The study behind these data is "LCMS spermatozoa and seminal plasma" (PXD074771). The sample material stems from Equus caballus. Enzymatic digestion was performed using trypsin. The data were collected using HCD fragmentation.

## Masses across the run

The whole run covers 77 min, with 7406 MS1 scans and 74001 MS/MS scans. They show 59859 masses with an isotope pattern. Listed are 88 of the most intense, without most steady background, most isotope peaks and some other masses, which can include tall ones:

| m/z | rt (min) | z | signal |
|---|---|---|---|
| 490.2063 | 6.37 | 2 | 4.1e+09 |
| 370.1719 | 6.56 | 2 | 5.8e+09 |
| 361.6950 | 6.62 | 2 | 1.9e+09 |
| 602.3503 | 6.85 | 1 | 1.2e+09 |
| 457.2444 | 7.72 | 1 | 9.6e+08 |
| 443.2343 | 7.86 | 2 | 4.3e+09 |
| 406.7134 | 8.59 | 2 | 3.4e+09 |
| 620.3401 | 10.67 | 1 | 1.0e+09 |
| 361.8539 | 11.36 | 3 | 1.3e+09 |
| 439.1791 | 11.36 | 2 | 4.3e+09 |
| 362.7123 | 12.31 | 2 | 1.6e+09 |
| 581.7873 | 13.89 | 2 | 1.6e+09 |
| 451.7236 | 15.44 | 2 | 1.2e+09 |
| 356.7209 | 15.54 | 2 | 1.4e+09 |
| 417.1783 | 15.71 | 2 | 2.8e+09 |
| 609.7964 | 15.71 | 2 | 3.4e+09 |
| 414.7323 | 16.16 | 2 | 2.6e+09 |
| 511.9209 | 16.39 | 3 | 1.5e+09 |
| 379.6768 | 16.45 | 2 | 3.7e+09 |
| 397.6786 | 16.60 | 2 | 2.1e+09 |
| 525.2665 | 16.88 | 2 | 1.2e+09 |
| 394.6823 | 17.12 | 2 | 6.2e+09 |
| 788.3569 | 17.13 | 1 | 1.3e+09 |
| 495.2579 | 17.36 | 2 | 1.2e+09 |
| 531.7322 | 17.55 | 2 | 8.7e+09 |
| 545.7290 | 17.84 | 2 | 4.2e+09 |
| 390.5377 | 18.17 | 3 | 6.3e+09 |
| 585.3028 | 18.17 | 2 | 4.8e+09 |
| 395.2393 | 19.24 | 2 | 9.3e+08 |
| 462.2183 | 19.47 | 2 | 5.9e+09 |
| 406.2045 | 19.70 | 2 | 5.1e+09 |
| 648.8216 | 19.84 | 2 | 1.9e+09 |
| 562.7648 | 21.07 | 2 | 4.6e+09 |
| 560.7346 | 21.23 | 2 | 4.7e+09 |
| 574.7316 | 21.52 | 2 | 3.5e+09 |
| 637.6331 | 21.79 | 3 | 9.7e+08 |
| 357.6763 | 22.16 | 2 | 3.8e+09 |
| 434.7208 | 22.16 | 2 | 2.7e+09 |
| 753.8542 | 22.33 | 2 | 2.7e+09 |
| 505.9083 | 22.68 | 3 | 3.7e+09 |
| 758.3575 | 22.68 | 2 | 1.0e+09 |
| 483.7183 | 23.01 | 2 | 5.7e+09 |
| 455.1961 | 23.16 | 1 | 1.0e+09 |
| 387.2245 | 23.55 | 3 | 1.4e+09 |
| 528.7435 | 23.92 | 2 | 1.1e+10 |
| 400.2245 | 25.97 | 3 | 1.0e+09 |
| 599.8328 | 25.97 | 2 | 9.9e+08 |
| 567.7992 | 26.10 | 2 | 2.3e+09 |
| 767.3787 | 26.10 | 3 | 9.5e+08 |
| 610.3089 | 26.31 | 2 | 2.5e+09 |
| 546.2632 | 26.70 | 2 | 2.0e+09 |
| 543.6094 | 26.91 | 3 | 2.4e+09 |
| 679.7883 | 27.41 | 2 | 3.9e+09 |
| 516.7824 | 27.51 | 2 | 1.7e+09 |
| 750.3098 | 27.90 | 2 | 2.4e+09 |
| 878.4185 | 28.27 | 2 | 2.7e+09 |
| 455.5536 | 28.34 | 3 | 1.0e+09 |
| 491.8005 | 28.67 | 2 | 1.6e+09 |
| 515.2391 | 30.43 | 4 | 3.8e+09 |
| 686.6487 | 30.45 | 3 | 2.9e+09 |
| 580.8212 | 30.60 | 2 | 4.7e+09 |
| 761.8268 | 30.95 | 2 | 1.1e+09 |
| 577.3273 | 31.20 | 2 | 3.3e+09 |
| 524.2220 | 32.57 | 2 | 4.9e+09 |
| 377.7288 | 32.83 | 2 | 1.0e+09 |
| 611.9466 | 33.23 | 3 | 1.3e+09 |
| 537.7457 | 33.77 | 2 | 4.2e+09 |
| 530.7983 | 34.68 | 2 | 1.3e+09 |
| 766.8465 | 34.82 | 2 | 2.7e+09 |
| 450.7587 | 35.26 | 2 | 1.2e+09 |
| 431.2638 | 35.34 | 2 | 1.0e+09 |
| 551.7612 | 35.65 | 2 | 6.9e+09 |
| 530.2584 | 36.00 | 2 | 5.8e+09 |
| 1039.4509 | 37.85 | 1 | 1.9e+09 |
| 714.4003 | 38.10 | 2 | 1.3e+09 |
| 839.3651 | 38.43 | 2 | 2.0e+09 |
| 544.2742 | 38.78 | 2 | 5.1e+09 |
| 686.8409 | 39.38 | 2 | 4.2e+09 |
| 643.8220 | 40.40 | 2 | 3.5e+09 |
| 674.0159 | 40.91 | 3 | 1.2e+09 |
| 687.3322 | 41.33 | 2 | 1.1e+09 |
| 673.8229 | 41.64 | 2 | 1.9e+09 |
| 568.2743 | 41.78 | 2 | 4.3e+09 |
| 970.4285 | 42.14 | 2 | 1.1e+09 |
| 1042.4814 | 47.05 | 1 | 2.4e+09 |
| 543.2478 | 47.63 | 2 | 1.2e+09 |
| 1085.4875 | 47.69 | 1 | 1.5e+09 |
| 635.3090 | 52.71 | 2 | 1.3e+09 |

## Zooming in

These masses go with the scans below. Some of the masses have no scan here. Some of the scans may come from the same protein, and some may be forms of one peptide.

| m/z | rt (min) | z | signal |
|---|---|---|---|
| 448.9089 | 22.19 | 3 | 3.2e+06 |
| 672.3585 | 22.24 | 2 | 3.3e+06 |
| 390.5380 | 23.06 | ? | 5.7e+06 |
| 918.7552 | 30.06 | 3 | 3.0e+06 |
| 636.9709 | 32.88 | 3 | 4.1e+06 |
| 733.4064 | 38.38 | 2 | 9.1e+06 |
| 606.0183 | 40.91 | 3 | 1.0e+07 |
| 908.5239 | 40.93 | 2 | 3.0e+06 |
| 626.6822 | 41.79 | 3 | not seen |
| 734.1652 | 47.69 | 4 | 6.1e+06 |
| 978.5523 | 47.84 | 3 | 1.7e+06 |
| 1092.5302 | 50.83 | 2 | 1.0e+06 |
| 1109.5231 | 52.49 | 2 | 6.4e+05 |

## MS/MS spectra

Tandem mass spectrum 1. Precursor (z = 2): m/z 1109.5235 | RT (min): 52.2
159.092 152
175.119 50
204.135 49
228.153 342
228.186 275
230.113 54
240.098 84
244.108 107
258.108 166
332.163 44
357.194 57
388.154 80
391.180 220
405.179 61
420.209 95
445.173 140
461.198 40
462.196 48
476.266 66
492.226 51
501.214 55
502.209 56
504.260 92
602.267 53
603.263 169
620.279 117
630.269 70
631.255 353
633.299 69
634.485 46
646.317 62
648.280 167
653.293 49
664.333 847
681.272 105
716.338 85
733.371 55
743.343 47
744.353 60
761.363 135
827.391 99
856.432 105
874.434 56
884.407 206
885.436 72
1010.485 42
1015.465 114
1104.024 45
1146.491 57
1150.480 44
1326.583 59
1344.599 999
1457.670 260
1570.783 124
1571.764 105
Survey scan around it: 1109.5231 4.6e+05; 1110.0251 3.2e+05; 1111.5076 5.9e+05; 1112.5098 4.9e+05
Potential peptides:
#1 QEFGWIIPTMMGYPFSEGK - 0.99
Interpreted peaks:
204.14  y2 +GK
420.21  y4 +SE
664.33  y6 +PF
827.39  y7 +Y
884.41  y8 +G
1015.47  y9 +M
1146.49  y10 +M
1344.60  y12 +PT
1457.67  y13 +I
1570.78  y14 +I
258.11  b2 +QE
405.18  b3 +F
462.20  b4 +G
648.28  b5 +W
761.36  b6 +I
874.43  b7 +I
646.32  y6-H2O
1326.58  y12-H2O
240.10  b2-H2O
388.15  b3-NH3
445.17  b4-NH3
630.27  b5-H2O
631.26  b5-NH3
743.34  b6-H2O
856.43  b7-H2O
230.11  a2
620.28  a5
733.37  a6
244.11  internal GW
332.16  internal PFS
357.19  internal GWI
504.26  internal FGWI
681.27  internal PTMMGY
159.09  W immonium

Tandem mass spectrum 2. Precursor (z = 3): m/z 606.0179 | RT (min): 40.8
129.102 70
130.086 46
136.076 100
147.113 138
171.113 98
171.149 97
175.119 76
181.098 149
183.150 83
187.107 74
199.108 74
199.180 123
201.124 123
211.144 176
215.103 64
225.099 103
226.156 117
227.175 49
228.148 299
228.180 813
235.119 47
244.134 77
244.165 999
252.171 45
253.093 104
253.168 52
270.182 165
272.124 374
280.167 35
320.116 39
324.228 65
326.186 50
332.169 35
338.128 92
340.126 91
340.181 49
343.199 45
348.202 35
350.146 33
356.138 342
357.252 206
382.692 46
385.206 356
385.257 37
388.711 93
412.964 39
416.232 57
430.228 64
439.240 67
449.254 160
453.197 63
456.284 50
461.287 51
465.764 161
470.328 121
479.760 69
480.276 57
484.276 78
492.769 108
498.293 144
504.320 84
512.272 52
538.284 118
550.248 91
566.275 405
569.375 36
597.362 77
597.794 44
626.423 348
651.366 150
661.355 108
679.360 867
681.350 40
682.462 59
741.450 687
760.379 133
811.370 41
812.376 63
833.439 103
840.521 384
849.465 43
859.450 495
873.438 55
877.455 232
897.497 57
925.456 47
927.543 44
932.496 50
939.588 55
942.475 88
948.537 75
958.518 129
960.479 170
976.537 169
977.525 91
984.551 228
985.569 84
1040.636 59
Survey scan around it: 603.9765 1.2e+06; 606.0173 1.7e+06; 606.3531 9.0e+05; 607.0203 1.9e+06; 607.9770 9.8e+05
Potential peptides:
#1 MSHPLLPTVVDGVLLPK - 0.99
Interpreted peaks:
147.11  y1 +K
244.17  y2 +P
357.25  y3 +L
470.33  y4 +L
626.42  y6 +GV
741.45  y7 +D
840.52  y8 +V
939.59  y9 +V
1040.64  y10 +T
356.14  b3 +MSH
453.20  b4 +P
566.28  b5 +L
679.36  b6 +L
340.18  b6++
388.71  b7++ +P
877.46  b8 +T
439.24  b8++
976.54  b9 +V
129.10  y1-H2O
130.09  y1-NH3
226.16  y2-H2O
461.29  y9-H2O++
338.13  b3-H2O
661.36  b6-H2O
859.45  b8-H2O
430.23  b8-H2O++
958.52  b9-H2O
479.76  b9-H2O++
538.28  a5
651.37  a6
849.47  a8
948.54  a9
171.11  internal PT-CO
181.10  internal PT-H2O
183.15  internal PL-CO
187.11  internal VD-CO
199.11  internal PT
199.18  internal LL-CO
201.12  internal TV
211.14  internal PL
215.10  internal VD
225.10  internal SH
227.18  internal LL
235.12  internal HP
270.18  internal GVL
272.12  internal VDG
324.23  internal PLL
348.20  internal HPL
385.21  internal DGVL
512.27  internal PTVVD

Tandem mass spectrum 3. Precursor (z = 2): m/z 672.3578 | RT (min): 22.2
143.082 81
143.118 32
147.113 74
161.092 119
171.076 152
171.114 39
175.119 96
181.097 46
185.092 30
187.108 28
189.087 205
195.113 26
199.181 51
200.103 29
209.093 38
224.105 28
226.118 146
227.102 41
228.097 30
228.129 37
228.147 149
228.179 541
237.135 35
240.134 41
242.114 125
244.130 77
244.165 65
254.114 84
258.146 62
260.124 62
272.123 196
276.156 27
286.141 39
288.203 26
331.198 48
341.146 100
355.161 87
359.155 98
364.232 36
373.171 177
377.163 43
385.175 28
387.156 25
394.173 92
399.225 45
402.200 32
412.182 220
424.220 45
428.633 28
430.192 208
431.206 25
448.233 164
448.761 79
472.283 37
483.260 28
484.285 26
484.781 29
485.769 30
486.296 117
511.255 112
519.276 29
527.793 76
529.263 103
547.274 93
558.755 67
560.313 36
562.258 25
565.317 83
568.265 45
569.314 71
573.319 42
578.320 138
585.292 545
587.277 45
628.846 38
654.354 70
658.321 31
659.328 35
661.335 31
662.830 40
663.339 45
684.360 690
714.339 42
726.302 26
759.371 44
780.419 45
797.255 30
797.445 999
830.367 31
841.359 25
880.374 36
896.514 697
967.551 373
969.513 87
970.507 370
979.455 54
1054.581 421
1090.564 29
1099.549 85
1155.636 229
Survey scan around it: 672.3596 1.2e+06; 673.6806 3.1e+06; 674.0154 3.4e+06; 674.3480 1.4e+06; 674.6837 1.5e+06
Potential peptides:
#1 STTSAVIVHC(+57.02)LR - 0.99
Interpreted peaks:
175.12  y1 +R
288.20  y2 +L
448.23  y3 +C(+57.02)
585.29  y4 +H
684.36  y5 +V
797.45  y6 +I
399.23  y6++
896.51  y7 +V
448.76  y7++
967.55  y8 +A
1054.58  y9 +S
527.79  y9++
1155.64  y10 +T
578.32  y10++
628.85  y11++ +T
189.09  b2 +ST
377.16  b4 +TS
547.27  b6 +AV
431.21  y3-NH3
568.27  y4-NH3
780.42  y6-NH3
519.28  y9-NH3++
569.31  y10-H2O++
171.08  b2-H2O
272.12  b3-H2O
359.16  b4-H2O
430.19  b5-H2O
529.26  b6-H2O
161.09  a2
143.12  internal AV-CO
171.11  internal AV
237.14  internal VH
240.13  internal SAV-H2O
242.11  internal TSA-H2O
258.15  internal SAV
260.12  internal TSA

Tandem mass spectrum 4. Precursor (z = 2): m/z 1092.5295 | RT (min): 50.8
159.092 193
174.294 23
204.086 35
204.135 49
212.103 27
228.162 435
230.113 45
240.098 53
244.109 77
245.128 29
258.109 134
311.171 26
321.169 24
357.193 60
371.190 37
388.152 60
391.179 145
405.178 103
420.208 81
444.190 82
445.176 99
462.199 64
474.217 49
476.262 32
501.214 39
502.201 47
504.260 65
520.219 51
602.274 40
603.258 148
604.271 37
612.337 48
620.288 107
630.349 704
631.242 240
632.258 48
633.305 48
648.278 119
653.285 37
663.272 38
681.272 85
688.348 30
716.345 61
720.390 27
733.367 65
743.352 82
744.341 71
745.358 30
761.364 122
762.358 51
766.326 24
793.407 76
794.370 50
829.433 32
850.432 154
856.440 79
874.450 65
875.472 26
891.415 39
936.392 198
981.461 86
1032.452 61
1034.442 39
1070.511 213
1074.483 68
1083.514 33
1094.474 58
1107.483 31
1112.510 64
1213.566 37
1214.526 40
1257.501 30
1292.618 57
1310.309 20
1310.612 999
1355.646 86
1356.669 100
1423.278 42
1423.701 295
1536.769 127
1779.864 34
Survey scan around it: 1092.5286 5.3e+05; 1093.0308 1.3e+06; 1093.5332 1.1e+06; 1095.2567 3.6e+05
Potential peptides:
#1 QEFGWIIPTMMGYPLSEGK - 0.99
Interpreted peaks:
204.14  y2 +GK
420.21  y4 +SE
630.35  y6 +PL
793.41  y7 +Y
850.43  y8 +G
981.46  y9 +M
1112.51  y10 +M
1213.57  y11 +T
1310.61  y12 +P
1423.70  y13 +I
1536.77  y14 +I
1779.86  y16 +GW
258.11  b2 +QE
405.18  b3 +F
462.20  b4 +G
648.28  b5 +W
761.36  b6 +I
874.45  b7 +I
612.34  y6-H2O
1292.62  y12-H2O
240.10  b2-H2O
388.15  b3-NH3
444.19  b4-H2O
445.18  b4-NH3
631.24  b5-NH3
743.35  b6-H2O
744.34  b6-NH3
856.44  b7-H2O
230.11  a2
620.29  a5
733.37  a6
1083.51  prec-H2O++
244.11  internal GW
357.19  internal GWI
391.18  internal FGW
504.26  internal FGWI
520.22  internal EFGW
681.27  internal PTMMGY
159.09  W immonium

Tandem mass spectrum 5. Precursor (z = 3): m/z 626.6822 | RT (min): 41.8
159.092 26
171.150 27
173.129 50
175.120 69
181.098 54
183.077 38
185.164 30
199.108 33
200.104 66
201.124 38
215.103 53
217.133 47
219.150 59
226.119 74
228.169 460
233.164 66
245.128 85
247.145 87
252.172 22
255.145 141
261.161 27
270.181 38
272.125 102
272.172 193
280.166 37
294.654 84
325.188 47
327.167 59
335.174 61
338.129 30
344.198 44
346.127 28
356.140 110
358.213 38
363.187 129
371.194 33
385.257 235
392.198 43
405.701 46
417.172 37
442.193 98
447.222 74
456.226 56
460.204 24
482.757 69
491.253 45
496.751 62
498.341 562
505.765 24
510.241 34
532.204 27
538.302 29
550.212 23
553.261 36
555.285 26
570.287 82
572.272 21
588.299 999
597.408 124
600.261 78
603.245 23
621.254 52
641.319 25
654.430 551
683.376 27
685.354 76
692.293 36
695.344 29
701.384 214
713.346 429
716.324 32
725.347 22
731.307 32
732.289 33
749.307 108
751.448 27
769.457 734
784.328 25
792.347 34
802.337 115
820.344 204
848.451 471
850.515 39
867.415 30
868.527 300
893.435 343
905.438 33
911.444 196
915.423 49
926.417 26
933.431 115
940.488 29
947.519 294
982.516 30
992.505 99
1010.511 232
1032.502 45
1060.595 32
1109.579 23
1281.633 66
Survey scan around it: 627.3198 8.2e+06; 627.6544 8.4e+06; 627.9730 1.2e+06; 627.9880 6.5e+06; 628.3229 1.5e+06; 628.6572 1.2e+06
Potential peptides:
#1 ESHPFLPTVVDGVLLPR isolated at M+2 - 0.99
Interpreted peaks:
175.12  y1 +R
272.17  y2 +P
385.26  y3 +L
498.34  y4 +L
597.41  y5 +V
654.43  y6 +G
769.46  y7 +D
868.53  y8 +V
255.15  y2-NH3
751.45  y7-H2O
850.52  y8-H2O
270.18  internal GVL
272.13  internal VDG
358.21  internal PFL
371.19  internal VVDG

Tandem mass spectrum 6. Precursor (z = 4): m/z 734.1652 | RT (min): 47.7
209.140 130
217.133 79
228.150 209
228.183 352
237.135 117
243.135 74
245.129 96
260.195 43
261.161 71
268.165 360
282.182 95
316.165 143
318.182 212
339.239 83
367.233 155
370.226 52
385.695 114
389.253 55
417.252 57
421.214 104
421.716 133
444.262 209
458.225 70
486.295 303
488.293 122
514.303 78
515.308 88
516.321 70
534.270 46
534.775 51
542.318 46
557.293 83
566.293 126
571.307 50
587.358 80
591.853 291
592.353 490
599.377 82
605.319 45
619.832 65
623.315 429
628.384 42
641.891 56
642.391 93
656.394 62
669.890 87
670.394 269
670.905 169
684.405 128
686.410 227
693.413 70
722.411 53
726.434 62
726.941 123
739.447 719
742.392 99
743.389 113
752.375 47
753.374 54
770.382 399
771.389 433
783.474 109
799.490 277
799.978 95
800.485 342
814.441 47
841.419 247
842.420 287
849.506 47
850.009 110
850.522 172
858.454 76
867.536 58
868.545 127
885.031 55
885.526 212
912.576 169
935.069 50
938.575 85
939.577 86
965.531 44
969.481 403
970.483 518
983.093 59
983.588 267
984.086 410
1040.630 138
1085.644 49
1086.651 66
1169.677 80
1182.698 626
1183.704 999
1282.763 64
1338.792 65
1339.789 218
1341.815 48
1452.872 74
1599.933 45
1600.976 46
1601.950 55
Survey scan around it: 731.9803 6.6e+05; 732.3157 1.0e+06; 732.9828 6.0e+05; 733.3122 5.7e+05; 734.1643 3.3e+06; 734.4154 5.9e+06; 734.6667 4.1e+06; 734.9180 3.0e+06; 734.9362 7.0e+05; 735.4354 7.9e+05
Potential peptides:
#1 HVSLEGFAQPVAVFLGVPFAKPPLGSLR - 0.99
Interpreted peaks:
642.39  y6
739.45  y7 +P
370.23  y7++
867.54  y8 +K
938.58  y9 +A
1085.64  y10 +F
1182.70  y11 +P
591.85  y11++
1338.79  y13 +GV
669.89  y13++
726.43  y14++ +L
799.98  y15++ +F
849.51  y16++ +V
885.03  y17++ +A
983.09  y19++ +PV
237.14  b2 +HV
566.29  b5 +SLE
623.32  b6 +G
770.38  b7 +F
385.70  b7++
841.42  b8 +A
421.21  b8++
969.48  b9 +Q
722.41  y7-NH3
850.52  y8-NH3
752.38  b7-H2O
209.14  a2
742.39  a7
268.17  internal PVA
316.17  internal PFA
318.18  internal AVF
367.23  internal PVAV
417.25  internal VAVF
444.26  internal PFAK
514.30  internal PVAVF
939.58  y9 iso1
1086.65  y10 iso1

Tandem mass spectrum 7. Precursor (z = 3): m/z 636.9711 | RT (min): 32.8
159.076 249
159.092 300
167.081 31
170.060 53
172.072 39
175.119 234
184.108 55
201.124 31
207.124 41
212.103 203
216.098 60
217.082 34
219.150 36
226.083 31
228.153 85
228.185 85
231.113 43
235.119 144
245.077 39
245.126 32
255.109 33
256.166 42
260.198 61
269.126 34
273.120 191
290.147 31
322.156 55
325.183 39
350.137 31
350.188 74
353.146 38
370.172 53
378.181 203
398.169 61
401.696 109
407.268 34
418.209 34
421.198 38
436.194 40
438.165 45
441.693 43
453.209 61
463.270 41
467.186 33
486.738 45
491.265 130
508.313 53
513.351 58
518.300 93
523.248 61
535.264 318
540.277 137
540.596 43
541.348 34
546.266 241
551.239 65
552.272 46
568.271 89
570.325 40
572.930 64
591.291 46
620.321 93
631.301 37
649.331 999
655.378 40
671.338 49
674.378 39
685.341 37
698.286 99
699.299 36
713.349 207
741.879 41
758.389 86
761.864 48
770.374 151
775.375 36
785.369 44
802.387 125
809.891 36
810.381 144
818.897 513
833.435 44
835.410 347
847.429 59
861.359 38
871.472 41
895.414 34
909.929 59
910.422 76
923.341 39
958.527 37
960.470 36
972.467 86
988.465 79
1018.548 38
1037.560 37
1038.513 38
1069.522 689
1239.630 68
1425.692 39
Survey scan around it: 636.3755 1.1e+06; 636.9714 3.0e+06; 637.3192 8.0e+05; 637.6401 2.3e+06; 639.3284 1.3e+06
Potential peptides:
#1 TGNPNGEGLPHWPVYDR - 0.99
Interpreted peaks:
175.12  y1 +R
290.15  y2 +D
453.21  y3 +Y
649.33  y5 +PV
835.41  y6 +W
418.21  y6++
972.47  y7 +H
486.74  y7++
1069.52  y8 +P
535.26  y8++
1239.63  y10 +GL
620.32  y10++
1425.69  y12 +GE
713.35  y12++
770.37  y13++ +N
818.90  y14++ +P
546.27  y14+++
159.08  b2 +TG
273.12  b3 +N
370.17  b4 +P
810.38  b15++
761.86  y13-NH3++
809.89  y14-H2O++
255.11  b3-H2O
353.15  b4-NH3
467.19  b5-NH3
245.13  a3
631.30  prec-NH3+++
172.07  internal GN
184.11  internal NP-CO
207.12  internal PH-CO
212.10  internal NP
235.12  internal PH
269.13  internal GNP
398.17  internal PNGE
421.20  internal PHW
568.27  internal PNGEGL
159.09  W immonium

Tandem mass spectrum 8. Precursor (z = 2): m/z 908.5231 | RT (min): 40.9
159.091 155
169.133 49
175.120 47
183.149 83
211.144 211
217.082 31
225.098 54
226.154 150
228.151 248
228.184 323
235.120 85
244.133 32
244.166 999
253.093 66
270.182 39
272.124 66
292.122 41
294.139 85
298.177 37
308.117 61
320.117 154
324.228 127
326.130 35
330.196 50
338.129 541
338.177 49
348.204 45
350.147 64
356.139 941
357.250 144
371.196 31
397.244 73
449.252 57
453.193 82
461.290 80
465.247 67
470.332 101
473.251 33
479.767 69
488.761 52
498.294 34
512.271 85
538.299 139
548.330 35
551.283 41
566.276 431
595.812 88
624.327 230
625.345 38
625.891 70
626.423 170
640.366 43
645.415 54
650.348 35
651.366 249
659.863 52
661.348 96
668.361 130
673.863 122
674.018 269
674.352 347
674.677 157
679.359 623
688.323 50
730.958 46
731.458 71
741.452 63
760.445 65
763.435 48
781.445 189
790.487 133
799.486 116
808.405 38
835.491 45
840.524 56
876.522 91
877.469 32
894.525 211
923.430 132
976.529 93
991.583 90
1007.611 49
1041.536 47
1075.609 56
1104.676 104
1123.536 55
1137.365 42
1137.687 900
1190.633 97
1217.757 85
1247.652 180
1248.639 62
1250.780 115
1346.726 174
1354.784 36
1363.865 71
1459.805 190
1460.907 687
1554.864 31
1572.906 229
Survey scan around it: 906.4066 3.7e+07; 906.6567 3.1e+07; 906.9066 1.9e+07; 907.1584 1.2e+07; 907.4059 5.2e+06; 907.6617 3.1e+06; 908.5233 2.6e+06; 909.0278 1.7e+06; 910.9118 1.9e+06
The same neutral mass as scan 2, in a different charge state and at about the same time. Recurring here: scan 2's b8, b9, y2, y3, y4, y6, y7 and y8.
Potential peptides:
#1 MSHPLLPTVVDGVLLPK - 0.99
Interpreted peaks:
244.17  y2 +PK
357.25  y3 +L
470.33  y4 +L
626.42  y6 +GV
741.45  y7 +D
840.52  y8 +V
1137.69  y11 +PTV
1250.78  y12 +L
625.89  y12++
1363.87  y13 +L
1460.91  y14 +P
730.96  y14++
799.49  y15++ +H
356.14  b3 +MSH
453.19  b4 +P
566.28  b5 +L
679.36  b6 +L
877.47  b8 +PT
976.53  b9 +V
488.76  b9++
1075.61  b10 +V
538.30  b10++
1190.63  b11 +D
595.81  b11++
1247.65  b12 +G
624.33  b12++
1346.73  b13 +V
673.86  b13++
1459.81  b14 +L
1572.91  b15 +L
226.15  y2-H2O
461.29  y9-H2O++
790.49  y15-H2O++
338.13  b3-H2O
661.35  b6-H2O
479.77  b9-H2O++
1554.86  b15-H2O
651.37  a6
183.15  internal PL-CO
211.14  internal PL
225.10  internal SH
235.12  internal HP
270.18  internal GVL
272.12  internal VDG
298.18  internal PTV
324.23  internal PLL
348.20  internal HPL
371.20  internal VVDG
397.24  internal PTVV
512.27  internal PTVVD
731.46  y14++ iso1

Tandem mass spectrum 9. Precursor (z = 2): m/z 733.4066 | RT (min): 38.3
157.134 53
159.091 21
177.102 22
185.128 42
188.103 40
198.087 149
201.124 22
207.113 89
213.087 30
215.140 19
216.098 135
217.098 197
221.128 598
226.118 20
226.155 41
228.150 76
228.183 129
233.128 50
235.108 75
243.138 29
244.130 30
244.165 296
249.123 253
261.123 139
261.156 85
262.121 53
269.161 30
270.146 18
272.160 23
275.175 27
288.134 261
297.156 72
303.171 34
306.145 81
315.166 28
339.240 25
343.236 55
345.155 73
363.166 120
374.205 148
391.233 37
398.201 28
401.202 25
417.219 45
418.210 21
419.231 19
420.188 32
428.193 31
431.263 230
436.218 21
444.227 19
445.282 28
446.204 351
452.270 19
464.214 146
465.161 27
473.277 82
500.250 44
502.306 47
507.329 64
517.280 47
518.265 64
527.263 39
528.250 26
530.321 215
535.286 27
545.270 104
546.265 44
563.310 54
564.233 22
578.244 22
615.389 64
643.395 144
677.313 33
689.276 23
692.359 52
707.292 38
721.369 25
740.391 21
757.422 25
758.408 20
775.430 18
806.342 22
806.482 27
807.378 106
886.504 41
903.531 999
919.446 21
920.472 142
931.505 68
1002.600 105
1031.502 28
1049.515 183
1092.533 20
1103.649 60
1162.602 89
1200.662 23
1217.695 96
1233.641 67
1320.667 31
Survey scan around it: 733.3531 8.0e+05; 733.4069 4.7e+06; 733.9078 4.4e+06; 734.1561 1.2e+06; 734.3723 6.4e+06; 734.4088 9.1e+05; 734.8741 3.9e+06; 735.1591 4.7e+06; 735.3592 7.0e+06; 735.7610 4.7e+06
Potential peptides:
#1 TFNTVPYIVGINK - 0.99
Interpreted peaks:
261.16  y2 +NK
431.26  y4 +GI
806.48  y7 +YIV
903.53  y8 +P
452.27  y8++
1002.60  y9 +V
1103.65  y10 +T
1217.70  y11 +N
249.12  b2 +TF
363.17  b3 +N
464.21  b4 +T
244.13  y2-NH3
886.50  y8-NH3
1200.66  y11-NH3
345.16  b3-H2O
446.20  b4-H2O
545.27  b5-H2O
221.13  a2
436.22  a4
188.10  internal NT-CO
198.09  internal NT-H2O
201.12  internal TV
216.10  internal NT
233.13  internal PY-CO
261.12  internal PY
262.12  internal FN
297.16  internal NTV-H2O
315.17  internal NTV
473.28  internal VPYI

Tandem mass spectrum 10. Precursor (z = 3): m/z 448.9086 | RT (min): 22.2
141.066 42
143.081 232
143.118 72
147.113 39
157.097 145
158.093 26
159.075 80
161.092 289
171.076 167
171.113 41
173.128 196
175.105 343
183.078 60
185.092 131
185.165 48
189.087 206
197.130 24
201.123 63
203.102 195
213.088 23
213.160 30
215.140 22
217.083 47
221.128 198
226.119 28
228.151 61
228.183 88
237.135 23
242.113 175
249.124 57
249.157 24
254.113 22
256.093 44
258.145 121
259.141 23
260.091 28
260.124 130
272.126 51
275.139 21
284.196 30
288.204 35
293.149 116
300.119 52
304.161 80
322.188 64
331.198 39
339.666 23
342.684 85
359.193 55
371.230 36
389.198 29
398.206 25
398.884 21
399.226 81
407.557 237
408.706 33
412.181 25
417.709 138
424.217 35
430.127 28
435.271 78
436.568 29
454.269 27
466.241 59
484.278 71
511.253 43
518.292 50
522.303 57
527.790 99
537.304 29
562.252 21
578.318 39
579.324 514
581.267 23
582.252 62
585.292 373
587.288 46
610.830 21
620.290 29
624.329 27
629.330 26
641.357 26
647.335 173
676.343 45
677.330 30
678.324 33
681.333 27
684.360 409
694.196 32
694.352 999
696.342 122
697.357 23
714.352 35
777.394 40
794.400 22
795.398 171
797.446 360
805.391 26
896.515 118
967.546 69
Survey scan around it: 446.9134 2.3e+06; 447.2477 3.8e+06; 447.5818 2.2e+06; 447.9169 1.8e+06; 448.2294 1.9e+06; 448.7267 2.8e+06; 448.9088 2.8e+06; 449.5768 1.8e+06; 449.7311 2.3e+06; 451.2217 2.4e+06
Potential peptides:
#1 STTSAVIVHC(+57.02)LR isolated at M+1 - 0.99
Interpreted peaks:
288.20  y2 +LR
585.29  y4 +HC(+57.02)
293.15  y4++
684.36  y5 +V
342.68  y5++
797.45  y6 +I
399.23  y6++
896.52  y7 +V
967.55  y8 +A
484.28  y8++
527.79  y9++ +S
578.32  y10++ +T
189.09  b2 +ST
158.09  y1-NH3
171.08  b2-H2O
272.13  b3-H2O
161.09  a2
242.11  internal TSA-H2O
258.15  internal SAV
260.12  internal TSA
284.20  internal AVI
359.19  internal TSAV
371.23  internal SAVI

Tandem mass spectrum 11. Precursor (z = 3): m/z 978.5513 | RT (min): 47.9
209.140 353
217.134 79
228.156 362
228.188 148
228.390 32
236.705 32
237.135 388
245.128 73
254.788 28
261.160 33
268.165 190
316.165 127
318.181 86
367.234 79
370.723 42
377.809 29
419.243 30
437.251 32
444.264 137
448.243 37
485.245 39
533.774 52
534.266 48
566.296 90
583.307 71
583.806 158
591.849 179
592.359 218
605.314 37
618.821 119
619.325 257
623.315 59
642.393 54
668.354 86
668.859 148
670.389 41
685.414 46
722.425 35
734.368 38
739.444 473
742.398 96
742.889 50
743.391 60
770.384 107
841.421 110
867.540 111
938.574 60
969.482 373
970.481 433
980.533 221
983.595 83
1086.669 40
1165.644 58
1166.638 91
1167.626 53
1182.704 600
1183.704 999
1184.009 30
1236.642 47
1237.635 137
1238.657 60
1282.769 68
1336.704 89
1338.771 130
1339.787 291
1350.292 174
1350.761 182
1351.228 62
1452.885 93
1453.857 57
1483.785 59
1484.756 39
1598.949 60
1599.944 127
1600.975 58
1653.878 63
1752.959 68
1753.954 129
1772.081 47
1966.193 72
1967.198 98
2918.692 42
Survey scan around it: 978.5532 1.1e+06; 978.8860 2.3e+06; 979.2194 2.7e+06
The same neutral mass as scan 6, at another charge and at about the same time. Shared peaks include scan 6's b9, y6, y7, y8, y9, y11, y11++ and y13.
Potential peptides:
#1 HVSLEGFAQPVAVFLGVPFAKPPLGSLR - 0.99
Interpreted peaks:
642.39  y6
739.44  y7 +P
867.54  y8 +K
938.57  y9 +A
1182.70  y11 +PF
591.85  y11++
1338.77  y13 +GV
1598.95  y15 +FL
237.14  b2 +HV
437.25  b4 +SL
566.30  b5 +E
623.32  b6 +G
770.38  b7 +F
841.42  b8 +A
969.48  b9 +Q
485.25  b9++
533.77  b10++ +P
583.31  b11++ +V
1236.64  b12 +A
618.82  b12++
668.35  b13++ +V
722.43  y7-NH3
419.24  b4-H2O
605.31  b6-H2O
209.14  a2
268.17  internal PVA
316.17  internal PFA
318.18  internal AVF
367.23  internal PVAV
444.26  internal PFAK
970.48  b9 iso1

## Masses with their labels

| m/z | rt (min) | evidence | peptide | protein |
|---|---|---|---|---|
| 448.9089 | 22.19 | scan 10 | STTSAVIVHC(+57.02)LR isolated at M+1 | a variant or close relative of Carboxylic ester hydrolase (A0A3Q2HQV6) |
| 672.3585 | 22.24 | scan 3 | STTSAVIVHC(+57.02)LR | a variant or close relative of Carboxylic ester hydrolase (A0A3Q2HQV6) |
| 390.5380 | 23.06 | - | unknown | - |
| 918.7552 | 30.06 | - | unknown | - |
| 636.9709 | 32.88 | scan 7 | TGNPNGEGLPHWPVYDR | a variant or close relative of Carboxylic ester hydrolase (A0A3Q2HQV6) |
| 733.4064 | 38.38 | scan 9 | TFNTVPYIVGINK | a variant or close relative of Carboxylic ester hydrolase (A0A3Q2HQV6) |
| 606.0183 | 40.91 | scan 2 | MSHPLLPTVVDGVLLPK | a variant or close relative of Carboxylic ester hydrolase (A0A3Q2HQV6) |
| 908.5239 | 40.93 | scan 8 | MSHPLLPTVVDGVLLPK | a variant or close relative of Carboxylic ester hydrolase (A0A3Q2HQV6) |
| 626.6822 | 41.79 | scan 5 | ESHPFLPTVVDGVLLPR isolated at M+2 | a variant or close relative of Carboxylic ester hydrolase (A0A3Q2HQV6) |
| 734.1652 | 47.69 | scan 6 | HVSLEGFAQPVAVFLGVPFAKPPLGSLR | a variant or close relative of Carboxylic ester hydrolase (A0A3Q2HQV6) |
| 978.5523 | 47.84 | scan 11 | HVSLEGFAQPVAVFLGVPFAKPPLGSLR | a variant or close relative of Carboxylic ester hydrolase (A0A3Q2HQV6) |
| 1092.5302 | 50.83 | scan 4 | QEFGWIIPTMMGYPLSEGK | a variant or close relative of Carboxylic ester hydrolase (A0A3Q2HQV6) |
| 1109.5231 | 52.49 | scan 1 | QEFGWIIPTMMGYPFSEGK | a variant or close relative of Carboxylic ester hydrolase (A0A3Q2HQV6) |

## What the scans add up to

- Scans 1, 2, 3, 4, 5, 6, 7, 8, 9, 10 and 11: 8 peptides of Carboxylic ester hydrolase (LOC100050992, A0A3Q2HQV6) or of its close relatives.